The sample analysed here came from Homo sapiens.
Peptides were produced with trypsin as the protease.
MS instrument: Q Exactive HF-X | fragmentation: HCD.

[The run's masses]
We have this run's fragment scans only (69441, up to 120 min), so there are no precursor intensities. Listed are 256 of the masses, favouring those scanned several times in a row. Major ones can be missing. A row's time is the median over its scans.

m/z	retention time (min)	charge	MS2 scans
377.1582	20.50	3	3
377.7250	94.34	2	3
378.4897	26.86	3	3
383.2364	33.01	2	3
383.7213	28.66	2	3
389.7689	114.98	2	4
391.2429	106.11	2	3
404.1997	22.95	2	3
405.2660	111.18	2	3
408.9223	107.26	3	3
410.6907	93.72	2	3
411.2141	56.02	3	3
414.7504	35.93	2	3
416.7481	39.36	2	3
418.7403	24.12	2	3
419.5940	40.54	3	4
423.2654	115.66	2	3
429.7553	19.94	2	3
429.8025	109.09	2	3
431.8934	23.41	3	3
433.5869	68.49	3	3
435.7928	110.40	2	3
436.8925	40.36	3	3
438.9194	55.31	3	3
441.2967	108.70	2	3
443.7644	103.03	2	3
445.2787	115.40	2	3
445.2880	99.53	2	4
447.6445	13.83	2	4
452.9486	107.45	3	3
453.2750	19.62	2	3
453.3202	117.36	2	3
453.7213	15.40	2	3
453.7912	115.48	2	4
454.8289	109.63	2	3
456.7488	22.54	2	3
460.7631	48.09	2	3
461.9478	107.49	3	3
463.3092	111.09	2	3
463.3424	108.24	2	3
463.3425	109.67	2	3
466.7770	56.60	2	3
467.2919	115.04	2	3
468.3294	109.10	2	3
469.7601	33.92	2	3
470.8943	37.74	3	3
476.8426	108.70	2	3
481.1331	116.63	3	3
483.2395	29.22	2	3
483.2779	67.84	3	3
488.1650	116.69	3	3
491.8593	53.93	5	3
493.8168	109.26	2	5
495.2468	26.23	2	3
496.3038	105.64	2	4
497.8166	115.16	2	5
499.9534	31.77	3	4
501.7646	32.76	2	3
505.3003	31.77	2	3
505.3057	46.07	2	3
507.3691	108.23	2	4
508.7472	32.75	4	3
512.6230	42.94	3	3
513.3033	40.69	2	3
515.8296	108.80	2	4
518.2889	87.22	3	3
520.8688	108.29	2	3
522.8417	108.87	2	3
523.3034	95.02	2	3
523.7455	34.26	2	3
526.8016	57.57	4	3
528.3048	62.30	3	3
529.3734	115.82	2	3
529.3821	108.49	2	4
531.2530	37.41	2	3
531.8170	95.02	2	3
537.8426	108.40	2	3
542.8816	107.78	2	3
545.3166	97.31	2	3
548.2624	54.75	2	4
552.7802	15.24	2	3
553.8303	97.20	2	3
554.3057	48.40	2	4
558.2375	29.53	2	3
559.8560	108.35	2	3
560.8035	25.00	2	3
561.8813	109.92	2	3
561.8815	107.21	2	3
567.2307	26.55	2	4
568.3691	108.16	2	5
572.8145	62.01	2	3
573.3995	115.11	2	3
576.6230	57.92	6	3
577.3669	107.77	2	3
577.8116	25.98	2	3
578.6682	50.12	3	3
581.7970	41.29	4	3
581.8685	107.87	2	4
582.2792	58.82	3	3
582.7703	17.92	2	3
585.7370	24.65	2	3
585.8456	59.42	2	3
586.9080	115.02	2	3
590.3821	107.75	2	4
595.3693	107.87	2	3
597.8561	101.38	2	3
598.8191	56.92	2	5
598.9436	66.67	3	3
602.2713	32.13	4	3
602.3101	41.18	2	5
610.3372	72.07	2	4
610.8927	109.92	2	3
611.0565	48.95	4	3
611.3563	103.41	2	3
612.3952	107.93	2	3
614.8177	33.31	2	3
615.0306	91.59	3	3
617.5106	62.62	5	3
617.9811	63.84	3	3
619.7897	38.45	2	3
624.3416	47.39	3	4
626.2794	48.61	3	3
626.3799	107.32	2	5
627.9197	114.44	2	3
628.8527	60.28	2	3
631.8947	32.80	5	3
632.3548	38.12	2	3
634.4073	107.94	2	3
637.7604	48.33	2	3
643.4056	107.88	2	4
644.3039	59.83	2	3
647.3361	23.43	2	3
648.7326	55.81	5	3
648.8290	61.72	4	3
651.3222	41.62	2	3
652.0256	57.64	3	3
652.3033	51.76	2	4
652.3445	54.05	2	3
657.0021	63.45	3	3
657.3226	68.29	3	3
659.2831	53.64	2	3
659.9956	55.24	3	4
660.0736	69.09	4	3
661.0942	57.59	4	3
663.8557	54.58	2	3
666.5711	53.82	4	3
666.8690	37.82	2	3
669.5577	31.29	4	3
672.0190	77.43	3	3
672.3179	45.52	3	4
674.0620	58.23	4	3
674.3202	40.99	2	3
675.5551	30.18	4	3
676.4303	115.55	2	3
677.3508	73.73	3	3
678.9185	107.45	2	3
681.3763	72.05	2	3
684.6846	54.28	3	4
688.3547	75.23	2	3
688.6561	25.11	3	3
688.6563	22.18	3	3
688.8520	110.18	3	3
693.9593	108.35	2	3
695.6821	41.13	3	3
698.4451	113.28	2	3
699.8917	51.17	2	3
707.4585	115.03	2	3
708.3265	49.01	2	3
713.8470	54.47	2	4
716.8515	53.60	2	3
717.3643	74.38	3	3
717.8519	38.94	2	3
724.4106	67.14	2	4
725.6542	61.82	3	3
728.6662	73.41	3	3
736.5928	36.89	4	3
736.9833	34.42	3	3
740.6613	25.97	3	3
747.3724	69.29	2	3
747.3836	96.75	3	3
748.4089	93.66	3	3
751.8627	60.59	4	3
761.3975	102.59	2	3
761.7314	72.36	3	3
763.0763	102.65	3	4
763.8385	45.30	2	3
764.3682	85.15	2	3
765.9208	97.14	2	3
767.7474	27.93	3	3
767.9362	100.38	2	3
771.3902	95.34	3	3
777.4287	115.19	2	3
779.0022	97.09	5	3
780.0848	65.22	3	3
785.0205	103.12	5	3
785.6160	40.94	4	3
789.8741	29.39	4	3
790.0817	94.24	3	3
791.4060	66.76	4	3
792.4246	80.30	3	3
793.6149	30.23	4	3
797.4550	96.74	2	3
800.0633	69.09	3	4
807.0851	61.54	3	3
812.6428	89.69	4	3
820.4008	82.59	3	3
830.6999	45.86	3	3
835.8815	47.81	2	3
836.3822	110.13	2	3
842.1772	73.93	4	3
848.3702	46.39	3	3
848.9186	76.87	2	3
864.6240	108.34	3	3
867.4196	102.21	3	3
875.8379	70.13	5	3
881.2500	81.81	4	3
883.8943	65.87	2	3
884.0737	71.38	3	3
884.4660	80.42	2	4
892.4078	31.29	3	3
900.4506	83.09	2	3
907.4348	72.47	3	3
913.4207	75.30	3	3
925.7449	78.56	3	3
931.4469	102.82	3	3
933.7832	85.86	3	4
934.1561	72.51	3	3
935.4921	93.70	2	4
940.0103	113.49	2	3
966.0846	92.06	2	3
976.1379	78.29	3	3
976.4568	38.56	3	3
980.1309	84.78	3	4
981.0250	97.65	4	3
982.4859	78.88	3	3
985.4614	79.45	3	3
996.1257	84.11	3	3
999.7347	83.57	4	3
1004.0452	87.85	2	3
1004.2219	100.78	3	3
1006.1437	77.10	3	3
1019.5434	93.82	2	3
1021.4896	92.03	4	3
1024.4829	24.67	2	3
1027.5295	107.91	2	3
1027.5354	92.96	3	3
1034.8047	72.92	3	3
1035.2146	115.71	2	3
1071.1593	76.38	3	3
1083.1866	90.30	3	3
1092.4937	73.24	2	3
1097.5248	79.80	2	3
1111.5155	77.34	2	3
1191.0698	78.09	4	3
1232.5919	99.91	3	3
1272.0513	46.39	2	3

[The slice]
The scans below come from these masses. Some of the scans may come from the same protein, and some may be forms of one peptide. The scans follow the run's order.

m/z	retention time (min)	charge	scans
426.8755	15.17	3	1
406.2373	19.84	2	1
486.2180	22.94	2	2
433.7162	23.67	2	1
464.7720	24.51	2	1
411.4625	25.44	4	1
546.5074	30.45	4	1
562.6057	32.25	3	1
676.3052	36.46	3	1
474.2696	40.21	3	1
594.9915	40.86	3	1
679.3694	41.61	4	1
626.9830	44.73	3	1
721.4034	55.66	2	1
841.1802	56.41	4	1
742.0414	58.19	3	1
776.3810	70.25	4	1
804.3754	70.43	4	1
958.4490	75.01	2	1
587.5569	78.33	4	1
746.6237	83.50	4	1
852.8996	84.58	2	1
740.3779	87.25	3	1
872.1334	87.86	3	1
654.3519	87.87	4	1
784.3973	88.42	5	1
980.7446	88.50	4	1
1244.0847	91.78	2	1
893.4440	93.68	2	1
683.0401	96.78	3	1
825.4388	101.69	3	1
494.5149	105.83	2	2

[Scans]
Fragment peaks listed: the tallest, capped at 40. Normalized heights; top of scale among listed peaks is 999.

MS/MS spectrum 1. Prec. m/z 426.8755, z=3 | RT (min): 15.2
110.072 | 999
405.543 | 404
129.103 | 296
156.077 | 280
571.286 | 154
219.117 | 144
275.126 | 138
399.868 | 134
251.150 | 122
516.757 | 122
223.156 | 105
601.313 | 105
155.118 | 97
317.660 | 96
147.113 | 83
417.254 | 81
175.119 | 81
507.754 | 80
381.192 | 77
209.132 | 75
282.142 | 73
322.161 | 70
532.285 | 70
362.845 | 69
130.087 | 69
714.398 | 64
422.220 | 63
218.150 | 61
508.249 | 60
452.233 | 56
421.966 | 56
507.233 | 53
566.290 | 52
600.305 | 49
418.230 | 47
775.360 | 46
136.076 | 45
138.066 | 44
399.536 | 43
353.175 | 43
Putative peptide: M(+15.99)VEKDQDGGRK
Conf.: firm
Runners-up: none
Annotation: 147.113 y1, 417.254 y4, 209.132 y4++, 532.285 y5, 775.360 y7, 452.233 y8++, 516.757 y9++, 566.290 y10++, 129.103 y1-H2O, 130.087 y1-NH3, 322.161 y6-NH3++, 507.754 y9-H2O++, 508.249 y9-NH3++, 219.117 a2, 405.543 parent-CH4SO+++

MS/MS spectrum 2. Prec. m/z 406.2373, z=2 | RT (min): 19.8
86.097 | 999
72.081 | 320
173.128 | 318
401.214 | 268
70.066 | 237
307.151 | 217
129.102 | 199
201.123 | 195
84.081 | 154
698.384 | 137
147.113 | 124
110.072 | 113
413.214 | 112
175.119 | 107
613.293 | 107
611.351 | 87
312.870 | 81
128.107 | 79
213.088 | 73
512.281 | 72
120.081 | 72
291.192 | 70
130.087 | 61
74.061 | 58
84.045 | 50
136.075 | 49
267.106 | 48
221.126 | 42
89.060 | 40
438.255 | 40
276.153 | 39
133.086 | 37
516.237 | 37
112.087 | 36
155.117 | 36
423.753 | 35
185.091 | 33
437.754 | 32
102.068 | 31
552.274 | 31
Putative peptide: LSVVHEK
Conf.: firm
Runners-up: none
Annotation: 147.113 y1, 276.153 y2, 413.214 y3, 512.281 y4, 611.351 y5, 698.384 y6, 201.123 b2, 129.102 y1-H2O, 130.087 y1-NH3, 173.128 a2, 267.106 internal HE, 72.081 imm(V), 84.045 imm(E-H2O), 84.081 imm(K-NH3), 86.097 imm(L/I), 110.072 imm(H)

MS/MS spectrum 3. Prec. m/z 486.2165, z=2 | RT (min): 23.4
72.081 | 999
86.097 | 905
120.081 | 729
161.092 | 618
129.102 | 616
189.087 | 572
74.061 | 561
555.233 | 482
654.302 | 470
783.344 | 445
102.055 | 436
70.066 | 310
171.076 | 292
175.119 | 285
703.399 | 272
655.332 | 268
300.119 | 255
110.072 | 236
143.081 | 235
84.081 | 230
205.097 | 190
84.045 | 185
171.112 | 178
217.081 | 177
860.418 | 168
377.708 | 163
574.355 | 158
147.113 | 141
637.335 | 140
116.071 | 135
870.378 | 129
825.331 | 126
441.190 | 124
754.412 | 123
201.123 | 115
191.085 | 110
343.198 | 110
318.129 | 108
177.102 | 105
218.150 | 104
Putative peptide: TSEVNCYR
Conf.: firm
Runners-up: none
Annotation: 175.119 y1, 441.190 y3, 555.233 y4, 654.302 y5, 783.344 y6, 870.378 y7, 189.087 b2, 318.129 b3, 171.076 b2-H2O, 300.119 b3-H2O, 74.061 a1, 161.092 a2, 217.081 internal SE, 72.081 imm(V), 84.045 imm(E-H2O), 102.055 imm(E)

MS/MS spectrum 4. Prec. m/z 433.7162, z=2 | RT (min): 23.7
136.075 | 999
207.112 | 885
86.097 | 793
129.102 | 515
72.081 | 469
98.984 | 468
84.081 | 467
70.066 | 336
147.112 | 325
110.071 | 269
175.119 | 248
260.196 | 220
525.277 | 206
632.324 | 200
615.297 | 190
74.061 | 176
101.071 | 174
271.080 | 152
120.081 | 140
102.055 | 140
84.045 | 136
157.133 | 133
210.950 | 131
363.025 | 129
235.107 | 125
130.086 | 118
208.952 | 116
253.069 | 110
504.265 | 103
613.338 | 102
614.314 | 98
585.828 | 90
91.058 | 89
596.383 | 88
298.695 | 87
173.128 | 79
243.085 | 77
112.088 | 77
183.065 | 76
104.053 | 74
Putative peptide: AYQEDLK
Conf.: firm
Runners-up: none
Annotation: 147.112 y1, 260.196 y2, 504.265 y4, 632.324 y5, 235.107 b2, 129.102 y1-H2O, 130.086 y1-NH3, 614.314 y5-H2O, 615.297 y5-NH3, 207.112 a2, 84.045 imm(E-H2O), 84.081 imm(K-NH3), 86.097 imm(L/I), 101.071 imm(Q), 102.055 imm(E), 136.075 imm(Y)

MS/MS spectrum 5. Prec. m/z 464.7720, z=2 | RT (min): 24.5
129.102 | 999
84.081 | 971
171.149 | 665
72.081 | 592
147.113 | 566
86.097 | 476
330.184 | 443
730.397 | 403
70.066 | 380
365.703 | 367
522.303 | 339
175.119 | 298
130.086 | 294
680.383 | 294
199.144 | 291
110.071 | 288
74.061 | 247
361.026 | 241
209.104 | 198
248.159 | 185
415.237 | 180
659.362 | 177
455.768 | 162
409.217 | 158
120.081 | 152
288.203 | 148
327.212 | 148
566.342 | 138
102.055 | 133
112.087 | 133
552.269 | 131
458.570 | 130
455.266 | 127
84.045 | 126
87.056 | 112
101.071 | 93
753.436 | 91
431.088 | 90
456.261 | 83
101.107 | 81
Putative peptide: VVAHLYAR
Conf.: firm
Runners-up: none
Annotation: 175.119 y1, 409.217 y3, 522.303 y4, 659.362 y5, 330.184 y5++, 730.397 y6, 365.703 y6++, 415.237 y7++, 199.144 b2, 171.149 a2, 455.768 parent-H2O++, 456.261 parent-NH3++, 209.104 internal AH, 72.081 imm(V), 86.097 imm(L/I), 110.071 imm(H), 112.087 imm(R-NH3)

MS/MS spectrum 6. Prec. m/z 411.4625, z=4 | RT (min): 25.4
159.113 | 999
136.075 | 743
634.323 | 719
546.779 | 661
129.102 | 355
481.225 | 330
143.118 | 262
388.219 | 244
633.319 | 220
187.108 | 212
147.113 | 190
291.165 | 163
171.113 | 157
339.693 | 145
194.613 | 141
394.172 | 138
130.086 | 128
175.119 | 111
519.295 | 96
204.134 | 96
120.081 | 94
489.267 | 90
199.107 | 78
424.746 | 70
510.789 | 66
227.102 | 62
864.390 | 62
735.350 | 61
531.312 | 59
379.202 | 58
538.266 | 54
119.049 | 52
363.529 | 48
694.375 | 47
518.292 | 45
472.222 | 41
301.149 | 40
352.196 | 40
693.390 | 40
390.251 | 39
Putative peptide: RHRLDLGEDYPSGK
Conf.: firm
Runners-up: none
Annotation: 147.113 y1, 204.134 y2, 291.165 y3, 388.219 y4, 194.613 y4++, 339.693 b5++, 424.746 b7++, 489.267 b8++, 546.779 b9++, 129.102 y1-H2O, 130.086 y1-NH3, 187.108 y2-NH3, 735.350 y13-NH3++, 538.266 b9-NH3++, 143.118 internal LG-CO, 171.113 internal LG, 136.075 imm(Y)

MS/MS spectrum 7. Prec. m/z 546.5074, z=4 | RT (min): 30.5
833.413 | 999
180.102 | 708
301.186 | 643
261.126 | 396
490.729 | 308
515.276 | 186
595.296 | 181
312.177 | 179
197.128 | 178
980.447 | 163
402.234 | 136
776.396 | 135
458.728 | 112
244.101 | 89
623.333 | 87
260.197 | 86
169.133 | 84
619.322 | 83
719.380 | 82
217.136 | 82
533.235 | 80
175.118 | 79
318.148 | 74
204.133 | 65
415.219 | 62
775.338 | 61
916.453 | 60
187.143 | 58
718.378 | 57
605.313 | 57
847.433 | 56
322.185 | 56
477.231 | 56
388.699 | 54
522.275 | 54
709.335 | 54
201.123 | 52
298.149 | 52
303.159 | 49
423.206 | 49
Putative peptide: RHEVTICNYEASANPADHR
Conf.: good
Runners-up: none
Annotation: 175.118 y1, 312.177 y2, 595.296 y5, 298.149 y5++, 709.335 y6, 423.206 b3, 522.275 b4, 623.333 b5, 477.231 b8++, 605.313 b5-H2O, 303.159 b5-H2O++, 719.380 b6-NH3

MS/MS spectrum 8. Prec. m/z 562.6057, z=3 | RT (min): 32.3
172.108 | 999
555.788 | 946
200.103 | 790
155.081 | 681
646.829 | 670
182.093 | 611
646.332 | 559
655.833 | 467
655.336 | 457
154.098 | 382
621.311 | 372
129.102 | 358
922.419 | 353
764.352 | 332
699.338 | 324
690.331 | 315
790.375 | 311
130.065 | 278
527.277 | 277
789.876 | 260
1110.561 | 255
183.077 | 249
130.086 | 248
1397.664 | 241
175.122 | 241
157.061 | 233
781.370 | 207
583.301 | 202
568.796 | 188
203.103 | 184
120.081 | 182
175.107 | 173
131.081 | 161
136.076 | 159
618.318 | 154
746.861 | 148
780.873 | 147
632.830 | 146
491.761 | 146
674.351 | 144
Putative peptide: no confident match

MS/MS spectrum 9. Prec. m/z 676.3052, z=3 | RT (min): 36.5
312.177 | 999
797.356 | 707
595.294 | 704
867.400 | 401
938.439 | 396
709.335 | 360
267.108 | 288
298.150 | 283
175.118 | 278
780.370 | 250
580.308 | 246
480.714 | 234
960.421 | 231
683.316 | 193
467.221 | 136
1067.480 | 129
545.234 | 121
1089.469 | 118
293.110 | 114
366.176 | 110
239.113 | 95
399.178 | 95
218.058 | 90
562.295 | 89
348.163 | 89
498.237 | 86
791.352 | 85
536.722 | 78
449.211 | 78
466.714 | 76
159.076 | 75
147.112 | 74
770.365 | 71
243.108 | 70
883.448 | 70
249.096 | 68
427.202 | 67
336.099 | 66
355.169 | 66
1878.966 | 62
Relative to scan 7, this peptide measures about 156.11 Da lighter. The peaks in common include scan 7's y1, y2, y5, y5++ and y6. Moved by the same mass, divided by the ion's charge: that scan's b3 to 267.108 (b2 here), b4 to 366.176 (b3 here), b5 to 467.221 (b4 here), b8++ to 399.178 (b7++ here).
Putative peptide: HEVTICNYEASANPADHR
Conf.: firm
Runners-up: none
Annotation: 175.118 y1, 312.177 y2, 427.202 y3, 498.237 y4, 595.294 y5, 298.150 y5++, 709.335 y6, 355.169 y6++, 780.370 y7, 867.400 y8, 938.439 y9, 1067.480 y10, 267.108 b2, 366.176 b3, 467.221 b4, 580.308 b5, 683.316 b6, 797.356 b7, 399.178 b7++, 960.421 b8, 480.714 b8++, 1089.469 b9, 545.234 b9++, 249.096 b2-H2O, 348.163 b3-H2O, 449.211 b4-H2O, 562.295 b5-H2O, 536.722 b9-NH3++, 239.113 a2, 159.076 internal AS, 218.058 internal CN, 293.110 internal YE

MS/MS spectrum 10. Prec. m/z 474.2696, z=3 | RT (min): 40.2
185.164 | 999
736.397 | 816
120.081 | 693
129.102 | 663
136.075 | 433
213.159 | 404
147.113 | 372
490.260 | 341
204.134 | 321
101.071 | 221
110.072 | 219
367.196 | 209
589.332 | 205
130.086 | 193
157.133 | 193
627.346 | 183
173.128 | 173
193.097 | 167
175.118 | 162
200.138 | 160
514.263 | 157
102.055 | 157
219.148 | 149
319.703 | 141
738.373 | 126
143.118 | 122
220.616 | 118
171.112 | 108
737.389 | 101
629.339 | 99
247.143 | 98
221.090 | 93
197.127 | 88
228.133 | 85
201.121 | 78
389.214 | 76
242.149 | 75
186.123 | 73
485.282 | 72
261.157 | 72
Putative peptide: KHLSSLQLFYGK
Conf.: good
Runners-up: none
Annotation: 147.113 y1, 204.134 y2, 367.196 y3, 514.263 y4, 627.346 y5, 129.102 y1-H2O, 130.086 y1-NH3, 186.123 y2-H2O, 738.373 y6-NH3, 389.214 b7-NH3++, 101.071 imm(Q), 110.072 imm(H), 120.081 imm(F), 136.075 imm(Y)

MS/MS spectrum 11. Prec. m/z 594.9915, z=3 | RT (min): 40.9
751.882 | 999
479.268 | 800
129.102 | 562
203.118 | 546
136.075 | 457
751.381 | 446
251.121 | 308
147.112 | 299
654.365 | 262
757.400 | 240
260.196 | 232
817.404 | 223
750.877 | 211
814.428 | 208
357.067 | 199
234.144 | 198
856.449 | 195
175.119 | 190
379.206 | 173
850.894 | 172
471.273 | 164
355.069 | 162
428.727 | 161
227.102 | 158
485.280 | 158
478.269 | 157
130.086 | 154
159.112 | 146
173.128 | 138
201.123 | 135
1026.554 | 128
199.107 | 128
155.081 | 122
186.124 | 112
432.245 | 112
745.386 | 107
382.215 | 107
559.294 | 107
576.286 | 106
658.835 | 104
Putative peptide: IKREVDDLGPEVGDIK
Conf.: good
Runners-up: none
Annotation: 147.112 y1, 260.196 y2, 432.245 y4, 757.400 y7, 379.206 y7++, 814.428 y8, 856.449 b7, 428.727 b7++, 1026.554 b9, 129.102 y1-H2O, 130.086 y1-NH3

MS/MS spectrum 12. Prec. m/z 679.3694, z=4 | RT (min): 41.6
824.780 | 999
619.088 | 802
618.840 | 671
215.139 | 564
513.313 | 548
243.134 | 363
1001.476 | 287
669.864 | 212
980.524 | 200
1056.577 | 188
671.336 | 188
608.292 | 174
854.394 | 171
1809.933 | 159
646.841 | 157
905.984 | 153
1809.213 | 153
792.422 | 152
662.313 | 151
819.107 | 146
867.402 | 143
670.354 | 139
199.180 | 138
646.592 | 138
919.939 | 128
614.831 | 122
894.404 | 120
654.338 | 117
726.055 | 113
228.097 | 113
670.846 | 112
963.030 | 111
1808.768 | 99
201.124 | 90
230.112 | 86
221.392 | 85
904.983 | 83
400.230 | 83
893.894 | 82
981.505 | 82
Putative peptide: IEPSINHILSTRKPGKEEGDPLQR
Conf.: tentative
Runners-up: none
Annotation: 513.313 y4, 905.984 y16++, 792.422 y21+++, 824.780 y22+++, 243.134 b2, 654.338 b6, 215.139 a2

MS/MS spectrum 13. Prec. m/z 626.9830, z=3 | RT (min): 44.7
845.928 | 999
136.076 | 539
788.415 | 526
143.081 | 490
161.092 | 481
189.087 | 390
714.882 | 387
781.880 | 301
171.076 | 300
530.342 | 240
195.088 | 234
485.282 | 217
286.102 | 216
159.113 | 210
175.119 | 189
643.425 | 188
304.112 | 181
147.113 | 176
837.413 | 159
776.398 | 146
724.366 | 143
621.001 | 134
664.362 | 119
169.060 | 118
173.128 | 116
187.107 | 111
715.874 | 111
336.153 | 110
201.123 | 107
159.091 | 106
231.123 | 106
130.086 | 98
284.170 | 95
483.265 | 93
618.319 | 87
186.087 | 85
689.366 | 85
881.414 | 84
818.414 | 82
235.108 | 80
Putative peptide: STDFTSRDYYINIRK
Conf.: firm
Runners-up: none
Annotation: 147.113 y1, 530.342 y4, 643.425 y5, 485.282 y7++, 664.362 y10++, 714.882 y11++, 788.415 y12++, 845.928 y13++, 189.087 b2, 304.112 b3, 130.086 y1-NH3, 837.413 y13-NH3++, 171.076 b2-H2O, 286.102 b3-H2O, 161.092 a2, 336.153 internal FTS, 136.076 imm(Y)

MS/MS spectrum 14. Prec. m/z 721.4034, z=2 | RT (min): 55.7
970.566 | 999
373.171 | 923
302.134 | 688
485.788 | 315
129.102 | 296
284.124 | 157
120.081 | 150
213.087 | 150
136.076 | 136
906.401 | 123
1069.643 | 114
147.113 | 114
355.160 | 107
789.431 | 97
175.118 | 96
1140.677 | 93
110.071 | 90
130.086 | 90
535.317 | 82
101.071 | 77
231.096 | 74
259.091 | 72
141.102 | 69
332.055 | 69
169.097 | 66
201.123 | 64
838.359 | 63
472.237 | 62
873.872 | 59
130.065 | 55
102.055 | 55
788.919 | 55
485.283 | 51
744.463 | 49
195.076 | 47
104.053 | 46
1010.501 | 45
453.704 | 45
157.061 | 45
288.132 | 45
Putative peptide: (+42.01)-STAAVPELKQISR
Conf.: firm
Runners-up: none
Annotation: 175.118 y1, 744.463 y6, 970.566 y8, 485.788 y8++, 1069.643 y9, 535.317 y9++, 1140.677 y10, 231.096 b2, 302.134 b3, 373.171 b4, 472.237 b5, 485.283 y4-H2O, 213.087 b2-H2O, 284.124 b3-H2O, 355.160 b4-H2O, 102.055 a1, 201.123 internal IS, 101.071 imm(Q)

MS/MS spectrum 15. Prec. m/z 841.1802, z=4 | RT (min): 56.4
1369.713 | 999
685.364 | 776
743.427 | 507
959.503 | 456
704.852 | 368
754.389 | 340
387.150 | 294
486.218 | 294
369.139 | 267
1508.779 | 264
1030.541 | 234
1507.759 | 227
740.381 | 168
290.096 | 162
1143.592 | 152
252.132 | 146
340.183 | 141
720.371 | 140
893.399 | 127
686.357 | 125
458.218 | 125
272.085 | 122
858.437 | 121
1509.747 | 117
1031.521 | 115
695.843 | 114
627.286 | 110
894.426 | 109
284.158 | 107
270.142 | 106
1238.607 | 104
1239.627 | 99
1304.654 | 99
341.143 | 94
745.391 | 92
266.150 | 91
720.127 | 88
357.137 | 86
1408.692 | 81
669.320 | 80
Putative peptide: SDSPVPTAPTSGGPKPSTASAVPELATDPELEKK
Conf.: tentative
Runners-up: none
Annotation: 743.427 y6, 959.503 y8, 1030.541 y9, 1369.713 y12, 685.364 y12++, 290.096 b3, 387.150 b4, 486.218 b5, 272.085 b3-H2O, 369.139 b4-H2O, 252.132 internal PTA-H2O, 266.150 internal SPV-H2O, 270.142 internal PTA, 284.158 internal SPV, 340.183 internal PEL

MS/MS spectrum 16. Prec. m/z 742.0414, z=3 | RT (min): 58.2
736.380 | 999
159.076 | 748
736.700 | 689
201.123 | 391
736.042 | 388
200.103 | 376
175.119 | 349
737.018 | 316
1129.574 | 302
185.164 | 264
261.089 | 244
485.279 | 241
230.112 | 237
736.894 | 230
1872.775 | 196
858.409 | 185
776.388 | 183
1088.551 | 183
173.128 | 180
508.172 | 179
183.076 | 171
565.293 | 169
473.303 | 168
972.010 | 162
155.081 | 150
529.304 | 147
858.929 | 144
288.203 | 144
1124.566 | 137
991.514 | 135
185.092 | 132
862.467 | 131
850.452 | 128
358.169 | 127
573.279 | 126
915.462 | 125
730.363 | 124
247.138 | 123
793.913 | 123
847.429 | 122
Putative peptide: QDSGHLDLRNPEAALSPTFR
Conf.: good
Runners-up: none
Annotation: 175.119 y1, 862.467 y8, 991.514 y9, 1088.551 y10, 793.913 y14++, 850.452 y15++, 508.172 b5-NH3, 736.042 parent-H2O+++, 736.380 parent-H2O+++ isotope

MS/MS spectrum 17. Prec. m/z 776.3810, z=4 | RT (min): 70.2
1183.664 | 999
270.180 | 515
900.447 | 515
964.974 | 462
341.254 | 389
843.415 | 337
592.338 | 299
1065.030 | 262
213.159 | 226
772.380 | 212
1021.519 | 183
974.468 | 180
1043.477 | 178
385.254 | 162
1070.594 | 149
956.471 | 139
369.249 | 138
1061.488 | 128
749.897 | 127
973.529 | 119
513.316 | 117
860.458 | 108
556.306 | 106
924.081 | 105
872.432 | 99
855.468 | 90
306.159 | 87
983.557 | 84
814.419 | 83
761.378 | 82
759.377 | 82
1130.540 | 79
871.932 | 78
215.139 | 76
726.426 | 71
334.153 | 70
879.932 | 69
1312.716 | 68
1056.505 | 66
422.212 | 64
Putative peptide: KEGGALSEAMSLEGDEWELSKENVQPLR
Conf.: firm
Runners-up: none
Annotation: 385.254 y3, 513.316 y4, 726.426 y6, 855.468 y7, 983.557 y8, 1070.594 y9, 1183.664 y10, 592.338 y10++, 1312.716 y11, 749.897 y12++, 814.419 y13++, 871.932 y14++, 900.447 y15++, 964.974 y16++, 1021.519 y17++, 1065.030 y18++, 1130.540 y19++, 556.306 b6, 772.380 b8, 843.415 b9, 422.212 b9++, 974.468 b10, 1061.488 b11, 956.471 y16-NH3++, 1056.505 y18-NH3++, 1043.477 b11-H2O, 872.432 y14++ isotope
Looks chimeric with: VLGVPIIVQASQAEK, charge 2, m/z 776.46; its peaks: 213.159 b2, 270.180 b3, 369.249 b4, 761.378 y7, 973.529 y9

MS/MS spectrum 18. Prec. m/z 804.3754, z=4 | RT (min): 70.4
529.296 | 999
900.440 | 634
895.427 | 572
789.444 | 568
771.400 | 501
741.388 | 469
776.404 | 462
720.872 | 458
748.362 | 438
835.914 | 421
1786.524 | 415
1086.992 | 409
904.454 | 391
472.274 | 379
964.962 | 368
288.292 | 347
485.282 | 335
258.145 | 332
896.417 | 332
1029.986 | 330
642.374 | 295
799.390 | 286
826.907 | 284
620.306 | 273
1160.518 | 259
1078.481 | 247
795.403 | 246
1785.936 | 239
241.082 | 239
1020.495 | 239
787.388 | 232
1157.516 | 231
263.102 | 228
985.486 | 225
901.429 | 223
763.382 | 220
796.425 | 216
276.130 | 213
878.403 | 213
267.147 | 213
Putative peptide: SKQEFQFFDEEEETGENHTIFIGPVEK
Conf.: firm
Runners-up: none
Annotation: 472.274 y4, 529.296 y5, 642.374 y6, 789.444 y7, 720.872 y13++, 771.400 y14++, 835.914 y15++, 900.440 y16++, 964.962 y17++, 1086.992 y19++, 1160.518 y20++, 620.306 b5, 748.362 b6, 895.427 b7, 1157.516 b9, 258.145 y2-H2O, 826.907 y15-H2O++, 1078.481 y19-NH3++, 878.403 b7-NH3, 263.102 internal FD

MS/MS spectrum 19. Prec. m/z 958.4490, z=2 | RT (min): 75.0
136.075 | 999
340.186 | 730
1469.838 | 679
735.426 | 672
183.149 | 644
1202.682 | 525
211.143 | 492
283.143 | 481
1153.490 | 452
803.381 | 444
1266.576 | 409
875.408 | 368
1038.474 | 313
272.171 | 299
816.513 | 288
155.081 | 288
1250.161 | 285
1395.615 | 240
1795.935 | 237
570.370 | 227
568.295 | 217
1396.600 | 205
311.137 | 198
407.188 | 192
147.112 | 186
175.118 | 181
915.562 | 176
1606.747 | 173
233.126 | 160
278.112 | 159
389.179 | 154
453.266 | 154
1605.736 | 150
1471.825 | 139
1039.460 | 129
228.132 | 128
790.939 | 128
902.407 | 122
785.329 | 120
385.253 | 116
Putative peptide: FYPLEIDYGQDEEAVK
Conf.: good
Runners-up: none
Annotation: 147.112 y1, 875.408 y8, 1038.474 y9, 1153.490 y10, 1266.576 y11, 1395.615 y12, 1605.736 y14, 803.381 y14++, 311.137 b2, 283.143 a2, 340.186 internal PLE, 453.266 internal PLEI, 568.295 internal PLEID, 136.075 imm(Y), 1606.747 y14 isotope
Looks chimeric with: YGGPPPDSVYSGVQPGIGTEVFVGKIPR, charge 3, m/z 958.50; its peaks: 175.118 y1, 272.171 y2, 278.112 b3, 385.253 y3, 570.370 y5, 1202.682 y11, 1469.838 y14

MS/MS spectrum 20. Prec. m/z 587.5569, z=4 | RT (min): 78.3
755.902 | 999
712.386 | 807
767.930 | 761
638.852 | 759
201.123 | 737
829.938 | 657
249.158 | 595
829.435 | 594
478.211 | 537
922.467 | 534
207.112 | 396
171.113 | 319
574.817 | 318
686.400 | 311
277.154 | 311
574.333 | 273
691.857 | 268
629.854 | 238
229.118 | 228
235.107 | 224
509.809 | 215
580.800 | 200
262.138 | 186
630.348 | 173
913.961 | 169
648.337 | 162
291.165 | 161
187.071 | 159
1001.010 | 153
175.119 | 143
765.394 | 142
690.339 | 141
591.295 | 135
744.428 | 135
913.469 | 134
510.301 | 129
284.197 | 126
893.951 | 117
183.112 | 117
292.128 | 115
Putative peptide: IYAGVGEFSFEEIRAEVFRK
Conf.: firm
Runners-up: none
Annotation: 509.809 y8++, 574.333 y9++, 638.852 y10++, 712.386 y11++, 755.902 y12++, 829.435 y13++, 893.951 y14++, 922.467 y15++, 648.337 y16+++, 277.154 b2, 690.339 b7, 913.469 y15-H2O++, 913.961 y15-NH3++, 249.158 a2, 187.071 internal GE, 201.123 internal EV-CO, 207.112 internal YA-CO, 229.118 internal EV, 235.107 internal YA, 292.128 internal YAG, 829.938 y13++ isotope

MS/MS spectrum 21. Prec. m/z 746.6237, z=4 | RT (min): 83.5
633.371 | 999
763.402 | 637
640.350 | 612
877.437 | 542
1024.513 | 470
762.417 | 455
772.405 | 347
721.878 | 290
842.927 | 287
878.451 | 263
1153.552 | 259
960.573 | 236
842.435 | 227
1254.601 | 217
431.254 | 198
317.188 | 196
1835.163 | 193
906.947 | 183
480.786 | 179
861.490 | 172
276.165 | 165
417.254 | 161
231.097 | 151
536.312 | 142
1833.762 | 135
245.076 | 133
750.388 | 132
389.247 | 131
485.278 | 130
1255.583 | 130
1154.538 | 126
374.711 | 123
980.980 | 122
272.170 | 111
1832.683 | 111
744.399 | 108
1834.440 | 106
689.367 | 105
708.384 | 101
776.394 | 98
Putative peptide: LLNRHNIVFGDYTWTEFDEPFLTR
Conf.: firm
Runners-up: none
Annotation: 276.165 y2, 389.247 y3, 536.312 y4, 633.371 y5, 317.188 y5++, 762.417 y6, 877.437 y7, 1024.513 y8, 1153.552 y9, 1254.601 y10, 374.711 b6++, 861.490 b7, 431.254 b7++, 960.573 b8, 480.786 b8++, 640.350 b11++, 721.878 b12++, 772.405 b13++, 744.399 y6-H2O, 763.402 b13-H2O++, 906.947 b15-H2O++, 231.097 internal TE, 245.076 internal DE

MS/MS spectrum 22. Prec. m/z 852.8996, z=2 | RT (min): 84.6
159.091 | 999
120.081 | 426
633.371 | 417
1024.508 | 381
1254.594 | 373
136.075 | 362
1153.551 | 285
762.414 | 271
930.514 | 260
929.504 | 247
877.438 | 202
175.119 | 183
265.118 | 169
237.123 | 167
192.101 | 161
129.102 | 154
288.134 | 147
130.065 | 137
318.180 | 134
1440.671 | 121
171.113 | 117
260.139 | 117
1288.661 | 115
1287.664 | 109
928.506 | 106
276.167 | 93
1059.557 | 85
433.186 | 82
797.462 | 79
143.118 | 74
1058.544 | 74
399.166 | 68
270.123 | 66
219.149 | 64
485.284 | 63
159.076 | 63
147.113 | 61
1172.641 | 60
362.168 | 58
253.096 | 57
Compared with scan 21, this peptide measures about 1278.68 Da lighter. Shared peaks include scan 21's y2, y5, y6, y7, y8, y9 and y10.
Putative peptide: YTWTEFDEPFLTR
Conf.: firm
Runners-up: none
Annotation: 175.119 y1, 276.167 y2, 633.371 y5, 762.414 y6, 877.438 y7, 1024.508 y8, 1153.551 y9, 1254.594 y10, 1440.671 y11, 265.118 b2, 433.186 b3-H2O, 237.123 a2, 260.139 internal TW-CO, 270.123 internal TW-H2O, 288.134 internal TW, 120.081 imm(F), 136.075 imm(Y), 159.091 imm(W)

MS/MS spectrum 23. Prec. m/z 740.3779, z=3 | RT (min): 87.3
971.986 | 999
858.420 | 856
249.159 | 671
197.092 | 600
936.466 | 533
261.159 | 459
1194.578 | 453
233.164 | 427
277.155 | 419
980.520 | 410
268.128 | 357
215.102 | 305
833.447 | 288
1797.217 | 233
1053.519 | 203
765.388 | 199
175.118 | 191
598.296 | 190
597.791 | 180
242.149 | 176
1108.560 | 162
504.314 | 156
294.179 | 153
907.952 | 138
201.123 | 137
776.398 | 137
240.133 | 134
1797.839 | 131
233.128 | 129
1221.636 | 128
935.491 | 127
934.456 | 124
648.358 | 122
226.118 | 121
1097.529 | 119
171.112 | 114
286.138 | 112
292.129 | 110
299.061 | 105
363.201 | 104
Relative to scan 20, the neutral mass is about 128.09 Da lighter. Shared peaks include that scan's b2. Shifted by that mass, divided by the ion's charge: that scan's y13++ to 765.388 (y12++ here), y15++ to 858.420 (y14++ here).
Putative peptide: IYAGVGEFSFEEIRAEVFR
Conf.: good
Runners-up: none
Annotation: 175.118 y1, 765.388 y12++, 858.420 y14++, 907.952 y15++, 936.466 y16++, 971.986 y17++, 1053.519 y18++, 277.155 b2, 249.159 a2, 268.128 internal VGE-H2O, 286.138 internal VGE, 292.129 internal YAG

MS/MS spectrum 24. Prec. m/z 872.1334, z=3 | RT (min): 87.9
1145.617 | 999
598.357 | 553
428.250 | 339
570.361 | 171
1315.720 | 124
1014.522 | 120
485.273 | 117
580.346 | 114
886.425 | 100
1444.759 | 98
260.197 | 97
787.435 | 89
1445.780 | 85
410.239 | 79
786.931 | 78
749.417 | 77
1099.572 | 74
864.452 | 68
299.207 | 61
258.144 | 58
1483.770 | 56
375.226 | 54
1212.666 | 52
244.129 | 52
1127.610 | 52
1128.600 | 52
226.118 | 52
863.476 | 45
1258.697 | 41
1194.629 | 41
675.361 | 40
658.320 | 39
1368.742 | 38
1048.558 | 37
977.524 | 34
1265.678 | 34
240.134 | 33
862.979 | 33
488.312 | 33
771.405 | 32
Putative peptide: SRVDLSNVLDLHAFDSLSGISLQK
Conf.: tentative
Runners-up: none
Annotation: 1194.629 y11, 1265.678 y12, 1099.572 b10, 1212.666 b11, 675.361 b12++, 258.144 y2-NH3, 570.361 y5-H2O, 749.417 y14-H2O++, 863.476 y16-H2O++, 1127.610 y21-H2O++

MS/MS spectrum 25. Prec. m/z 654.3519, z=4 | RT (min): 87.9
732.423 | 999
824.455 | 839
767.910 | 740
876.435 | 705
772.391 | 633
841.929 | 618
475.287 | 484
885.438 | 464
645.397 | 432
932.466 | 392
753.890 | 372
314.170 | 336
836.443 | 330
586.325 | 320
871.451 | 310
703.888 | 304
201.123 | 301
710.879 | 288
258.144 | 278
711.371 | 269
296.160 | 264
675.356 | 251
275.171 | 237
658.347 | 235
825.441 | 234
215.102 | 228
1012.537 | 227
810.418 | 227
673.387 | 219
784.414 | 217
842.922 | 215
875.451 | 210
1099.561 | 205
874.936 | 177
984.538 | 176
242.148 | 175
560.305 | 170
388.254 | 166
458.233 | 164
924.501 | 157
Putative peptide: SRVDLSNVLDLHAFDSLSGISLQK
Conf.: firm
Runners-up: none
Annotation: 275.171 y2, 388.254 y3, 475.287 y4, 645.397 y6, 732.423 y7, 458.233 b4, 658.347 b6, 772.391 b7, 871.451 b8, 984.538 b9, 1099.561 b10, 675.356 b12++, 710.879 b13++, 784.414 b14++, 841.929 b15++, 885.438 b16++, 258.144 y2-NH3, 876.435 b16-H2O++, 201.123 internal LS, 215.102 internal VD, 242.148 internal LQ

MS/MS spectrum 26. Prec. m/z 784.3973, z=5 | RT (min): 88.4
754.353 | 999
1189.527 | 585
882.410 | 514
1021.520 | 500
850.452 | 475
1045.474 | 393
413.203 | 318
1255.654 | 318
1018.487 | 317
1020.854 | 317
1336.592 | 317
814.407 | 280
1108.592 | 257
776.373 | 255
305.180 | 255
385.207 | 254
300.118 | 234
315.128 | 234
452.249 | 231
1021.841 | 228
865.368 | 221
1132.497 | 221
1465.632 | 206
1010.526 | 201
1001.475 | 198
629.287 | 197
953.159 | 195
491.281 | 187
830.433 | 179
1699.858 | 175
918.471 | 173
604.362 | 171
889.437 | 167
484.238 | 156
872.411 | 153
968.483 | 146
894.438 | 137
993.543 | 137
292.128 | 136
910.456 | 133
Putative peptide: ETSLAENIWQEQPHSKGPSVPFSIFDEFLLSEKK
Conf.: tentative
Runners-up: none
Annotation: 491.281 y4, 604.362 y5, 993.543 y8, 1108.592 y9, 1255.654 y10, 850.452 y14++, 830.433 y22+++, 1020.854 y26+++, 1699.858 y29-H2O++, 300.118 b3-H2O, 413.203 b4-H2O, 484.238 b5-H2O, 315.128 internal AEN
Looks chimeric with: NISANEFLEFGSYQGNMFGTK, charge 3, m/z 785.36; its peaks: 305.180 y3, 452.249 y4, 629.287 b6, 754.353 y7, 882.410 y8, 889.437 b8, 1018.487 b9, 1045.474 y9, 1189.527 y11, 1336.592 y12, 1465.632 y13

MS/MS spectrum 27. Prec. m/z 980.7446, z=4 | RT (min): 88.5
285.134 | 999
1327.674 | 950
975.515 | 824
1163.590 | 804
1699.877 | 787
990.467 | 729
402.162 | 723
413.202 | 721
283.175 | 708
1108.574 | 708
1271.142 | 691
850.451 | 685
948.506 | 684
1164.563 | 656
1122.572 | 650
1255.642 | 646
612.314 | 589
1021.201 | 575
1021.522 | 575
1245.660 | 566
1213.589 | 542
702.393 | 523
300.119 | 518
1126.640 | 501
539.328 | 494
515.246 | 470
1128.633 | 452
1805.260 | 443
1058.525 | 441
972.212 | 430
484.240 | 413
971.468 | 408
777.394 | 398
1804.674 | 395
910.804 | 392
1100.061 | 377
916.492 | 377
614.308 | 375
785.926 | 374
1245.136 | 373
Putative peptide: ETSLAENIWQEQPHSKGPSVPFSIFDEFLLSEKK with an M+2 precursor
Conf.: tentative
Runners-up: ETSLAEN(+0.98)IWQEQPHSKGPSVPFSIFDEFLLSEKK with an M+1 precursor - speculative
Either deamidation, or the instrument picked a heavier isotope.
Annotation, taking the likeliest candidate: 1108.574 y9, 1255.642 y10, 1699.877 y14, 1245.136 y22++, 1058.525 y27+++, 300.119 b3-H2O, 413.202 b4-H2O, 484.240 b5-H2O, 283.175 internal KGP

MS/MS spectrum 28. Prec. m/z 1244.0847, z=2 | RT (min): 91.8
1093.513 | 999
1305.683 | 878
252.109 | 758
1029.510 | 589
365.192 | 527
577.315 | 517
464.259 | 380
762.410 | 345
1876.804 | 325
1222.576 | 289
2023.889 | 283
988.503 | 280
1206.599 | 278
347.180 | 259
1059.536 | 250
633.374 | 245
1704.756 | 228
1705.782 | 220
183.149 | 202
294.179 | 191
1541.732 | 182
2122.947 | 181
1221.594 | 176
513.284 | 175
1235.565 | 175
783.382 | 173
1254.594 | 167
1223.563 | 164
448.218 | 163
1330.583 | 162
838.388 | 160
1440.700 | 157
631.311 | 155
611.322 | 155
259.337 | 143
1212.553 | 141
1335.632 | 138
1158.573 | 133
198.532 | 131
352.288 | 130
Compared with scan 21, the neutral mass is about 496.31 Da lighter. Shared peaks include scan 21's y5, y6 and y10. Shifted by that mass: scan 21's b8 to 464.259 (b4 here).
Putative peptide: HNIVFGDYTWTEFDEPFLTR
Conf.: firm
Runners-up: none
Annotation: 633.374 y5, 762.410 y6, 1254.594 y10, 1440.700 y11, 1541.732 y12, 1876.804 y15, 2023.889 y16, 2122.947 y17, 252.109 b2, 365.192 b3, 464.259 b4, 611.322 b5, 783.382 b7, 347.180 b3-H2O, 1235.565 parent-NH3++
Looks chimeric with: KIGYNPDTVAFVPISGWNGDNM(+15.99)LEPSANM(+15.99)PWFK, charge 3, m/z 1243.25; its peaks: 294.179 y2, 838.388 y6, 988.503 b9, 1059.536 b10, 1093.513 y9, 1305.683 b12, 1335.632 y11

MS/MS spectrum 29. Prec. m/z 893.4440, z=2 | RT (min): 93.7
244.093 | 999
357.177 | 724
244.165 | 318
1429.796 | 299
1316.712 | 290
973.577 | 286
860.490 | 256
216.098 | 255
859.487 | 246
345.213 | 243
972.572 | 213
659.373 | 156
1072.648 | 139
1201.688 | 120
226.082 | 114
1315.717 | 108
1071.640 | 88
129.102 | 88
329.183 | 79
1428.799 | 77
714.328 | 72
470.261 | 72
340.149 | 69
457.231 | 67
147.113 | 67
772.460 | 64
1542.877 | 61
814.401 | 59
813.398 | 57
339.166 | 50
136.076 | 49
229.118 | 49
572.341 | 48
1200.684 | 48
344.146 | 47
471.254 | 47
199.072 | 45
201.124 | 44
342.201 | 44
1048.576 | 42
Putative peptide: SMQLDYTTWTALLSR
Conf.: tentative
Runners-up: none
Annotation: 1048.576 y9, 136.076 imm(Y)
Looks chimeric with: NEILDEVISLSQVTPK, charge 2, m/z 892.98; its peaks: 147.113 y1, 244.093 b2, 244.165 y2, 345.213 y3, 357.177 b3, 470.261 b4, 572.341 y5, 659.373 y6, 714.328 b6, 772.460 y7, 813.398 b7, 859.487 y8, 972.572 y9, 1071.640 y10, 1200.684 y11, 1315.717 y12, 1428.799 y13

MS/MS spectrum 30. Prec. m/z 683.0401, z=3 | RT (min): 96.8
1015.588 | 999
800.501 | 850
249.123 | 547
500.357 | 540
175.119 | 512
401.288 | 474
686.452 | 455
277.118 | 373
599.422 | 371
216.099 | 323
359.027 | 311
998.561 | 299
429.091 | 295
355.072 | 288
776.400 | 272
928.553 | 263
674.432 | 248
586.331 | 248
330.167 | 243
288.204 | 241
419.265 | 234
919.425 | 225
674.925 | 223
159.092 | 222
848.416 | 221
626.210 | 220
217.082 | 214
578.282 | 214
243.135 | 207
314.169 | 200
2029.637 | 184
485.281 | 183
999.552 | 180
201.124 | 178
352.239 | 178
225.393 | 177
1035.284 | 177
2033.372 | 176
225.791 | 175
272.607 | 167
Putative peptide: FESEILEAISQNSVVIIR
Conf.: firm
Runners-up: none
Annotation: 175.119 y1, 288.204 y2, 401.288 y3, 500.357 y4, 599.422 y5, 686.452 y6, 800.501 y7, 928.553 y8, 1015.588 y9, 277.118 b2, 848.416 b7, 919.425 b8, 998.561 y9-NH3, 249.123 a2, 201.124 internal IS, 216.099 internal SQ, 217.082 internal ES, 243.135 internal EI, 314.169 internal LEA, 330.167 internal SEI

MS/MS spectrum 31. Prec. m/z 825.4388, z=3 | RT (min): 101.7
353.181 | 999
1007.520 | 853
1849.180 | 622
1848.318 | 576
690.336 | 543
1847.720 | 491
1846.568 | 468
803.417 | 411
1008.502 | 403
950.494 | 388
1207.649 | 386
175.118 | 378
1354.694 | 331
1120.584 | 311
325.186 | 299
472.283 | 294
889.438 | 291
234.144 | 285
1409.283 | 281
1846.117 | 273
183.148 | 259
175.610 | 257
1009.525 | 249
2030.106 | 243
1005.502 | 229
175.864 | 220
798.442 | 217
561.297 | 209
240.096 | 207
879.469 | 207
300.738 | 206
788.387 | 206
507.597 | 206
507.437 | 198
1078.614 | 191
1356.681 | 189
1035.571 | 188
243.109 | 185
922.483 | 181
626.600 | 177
Putative peptide: (-17.03)-QQLLTLRELEM(+15.99)IGFIENNVSK
Conf.: firm
Runners-up: none
Annotation: 234.144 y2, 561.297 y5, 690.336 y6, 803.417 y7, 950.494 y8, 1007.520 y9, 1120.584 y10, 240.096 b2, 353.181 b3, 1078.614 b9, 1207.649 b10, 1354.694 b11, 889.438 y15-NH3++, 1005.502 b17-H2O++, 325.186 a3

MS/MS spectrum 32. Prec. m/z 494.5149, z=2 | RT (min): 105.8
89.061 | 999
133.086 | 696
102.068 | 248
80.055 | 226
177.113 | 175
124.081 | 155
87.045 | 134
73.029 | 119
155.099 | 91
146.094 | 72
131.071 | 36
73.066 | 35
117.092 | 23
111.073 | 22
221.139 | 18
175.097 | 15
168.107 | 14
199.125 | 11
Putative peptide: unidentified

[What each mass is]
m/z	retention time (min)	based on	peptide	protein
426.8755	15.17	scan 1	M(+15.99)VEKDQDGGRK	RPS19
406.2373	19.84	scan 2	LSVVHEK	CAST
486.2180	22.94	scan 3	TSEVNCYR	CNBP
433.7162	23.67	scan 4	AYQEDLK	WBP4
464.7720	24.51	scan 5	VVAHLYAR	NUDT16L1
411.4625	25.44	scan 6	RHRLDLGEDYPSGK	DHX15
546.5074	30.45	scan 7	RHEVTICNYEASANPADHR	PITHD1
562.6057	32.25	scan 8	unassigned	-
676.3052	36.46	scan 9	HEVTICNYEASANPADHR	PITHD1
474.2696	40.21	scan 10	KHLSSLQLFYGK	SCNM1
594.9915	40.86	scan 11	IKREVDDLGPEVGDIK	DHX15
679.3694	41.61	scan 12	IEPSINHILSTRKPGKEEGDPLQR (uncertain)	BUB1B, if the peptide is right
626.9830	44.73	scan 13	STDFTSRDYYINIRK	DHX15
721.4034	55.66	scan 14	(+42.01)-STAAVPELKQISR	NUDT16L1
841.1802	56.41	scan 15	SDSPVPTAPTSGGPKPSTASAVPELATDPELEKK (uncertain)	METTL3, if the peptide is right
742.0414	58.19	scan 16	QDSGHLDLRNPEAALSPTFR	METTL3
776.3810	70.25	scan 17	KEGGALSEAMSLEGDEWELSKENVQPLR	BUB1B
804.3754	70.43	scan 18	SKQEFQFFDEEEETGENHTIFIGPVEK	SENP6
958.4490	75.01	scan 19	FYPLEIDYGQDEEAVK	PARP1
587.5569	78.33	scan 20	IYAGVGEFSFEEIRAEVFRK	BUB1B
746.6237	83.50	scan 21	LLNRHNIVFGDYTWTEFDEPFLTR	TRIP13
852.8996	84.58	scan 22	YTWTEFDEPFLTR	TRIP13
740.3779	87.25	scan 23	IYAGVGEFSFEEIRAEVFR	BUB1B
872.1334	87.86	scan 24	SRVDLSNVLDLHAFDSLSGISLQK (uncertain)	ZNG1A (or a close relative), if the peptide is right
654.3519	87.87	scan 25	SRVDLSNVLDLHAFDSLSGISLQK	ZNG1A (or a close relative)
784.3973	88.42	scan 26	ETSLAENIWQEQPHSKGPSVPFSIFDEFLLSEKK (uncertain)	BUB1B, if the peptide is right
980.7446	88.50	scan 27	ETSLAENIWQEQPHSKGPSVPFSIFDEFLLSEKK with an M+2 precursor (only a guess)	BUB1B, if the peptide is right
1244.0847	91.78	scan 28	HNIVFGDYTWTEFDEPFLTR	TRIP13
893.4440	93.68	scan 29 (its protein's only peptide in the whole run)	SMQLDYTTWTALLSR (uncertain)	SPAG5, if the peptide is right (rests on one peptide)
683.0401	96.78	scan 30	FESEILEAISQNSVVIIR	DHX9
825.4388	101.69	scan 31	(-17.03)-QQLLTLRELEM(+15.99)IGFIENNVSK	TRIP13
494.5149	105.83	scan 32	unassigned	-

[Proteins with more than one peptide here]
- Scans 5 and 14: 2 peptides of Tudor-interacting repair regulator protein (NUDT16L1, Q9BRJ7). These scans cover residues 2-14 and 108-115 of its 211 residues.
- Scans 6, 11 and 13: 3 peptides of ATP-dependent RNA helicase DHX15 (DHX15, O43143). These scans cover residues 4-17, 369-384 and 677-691 of its 795 residues.
- Scans 7 and 9: 2 peptides of PITH domain-containing protein 1 (PITHD1, Q9GZP4). These scans cover residues 181-199 of its 211 residues.
- Scans 17, 20 and 23: 3 peptides of Mitotic checkpoint serine/threonine-protein kinase BUB1 beta (BUB1B, O60566). These scans cover residues 6-33 and 403-422 of its 1050 residues. Scans 12, 26 and 27 may belong here too.
- Scans 21, 22, 28 and 31: 4 peptides of Pachytene checkpoint protein 2 homolog (TRIP13, Q15645). These scans cover residues 45-68 and 348-368 of its 432 residues.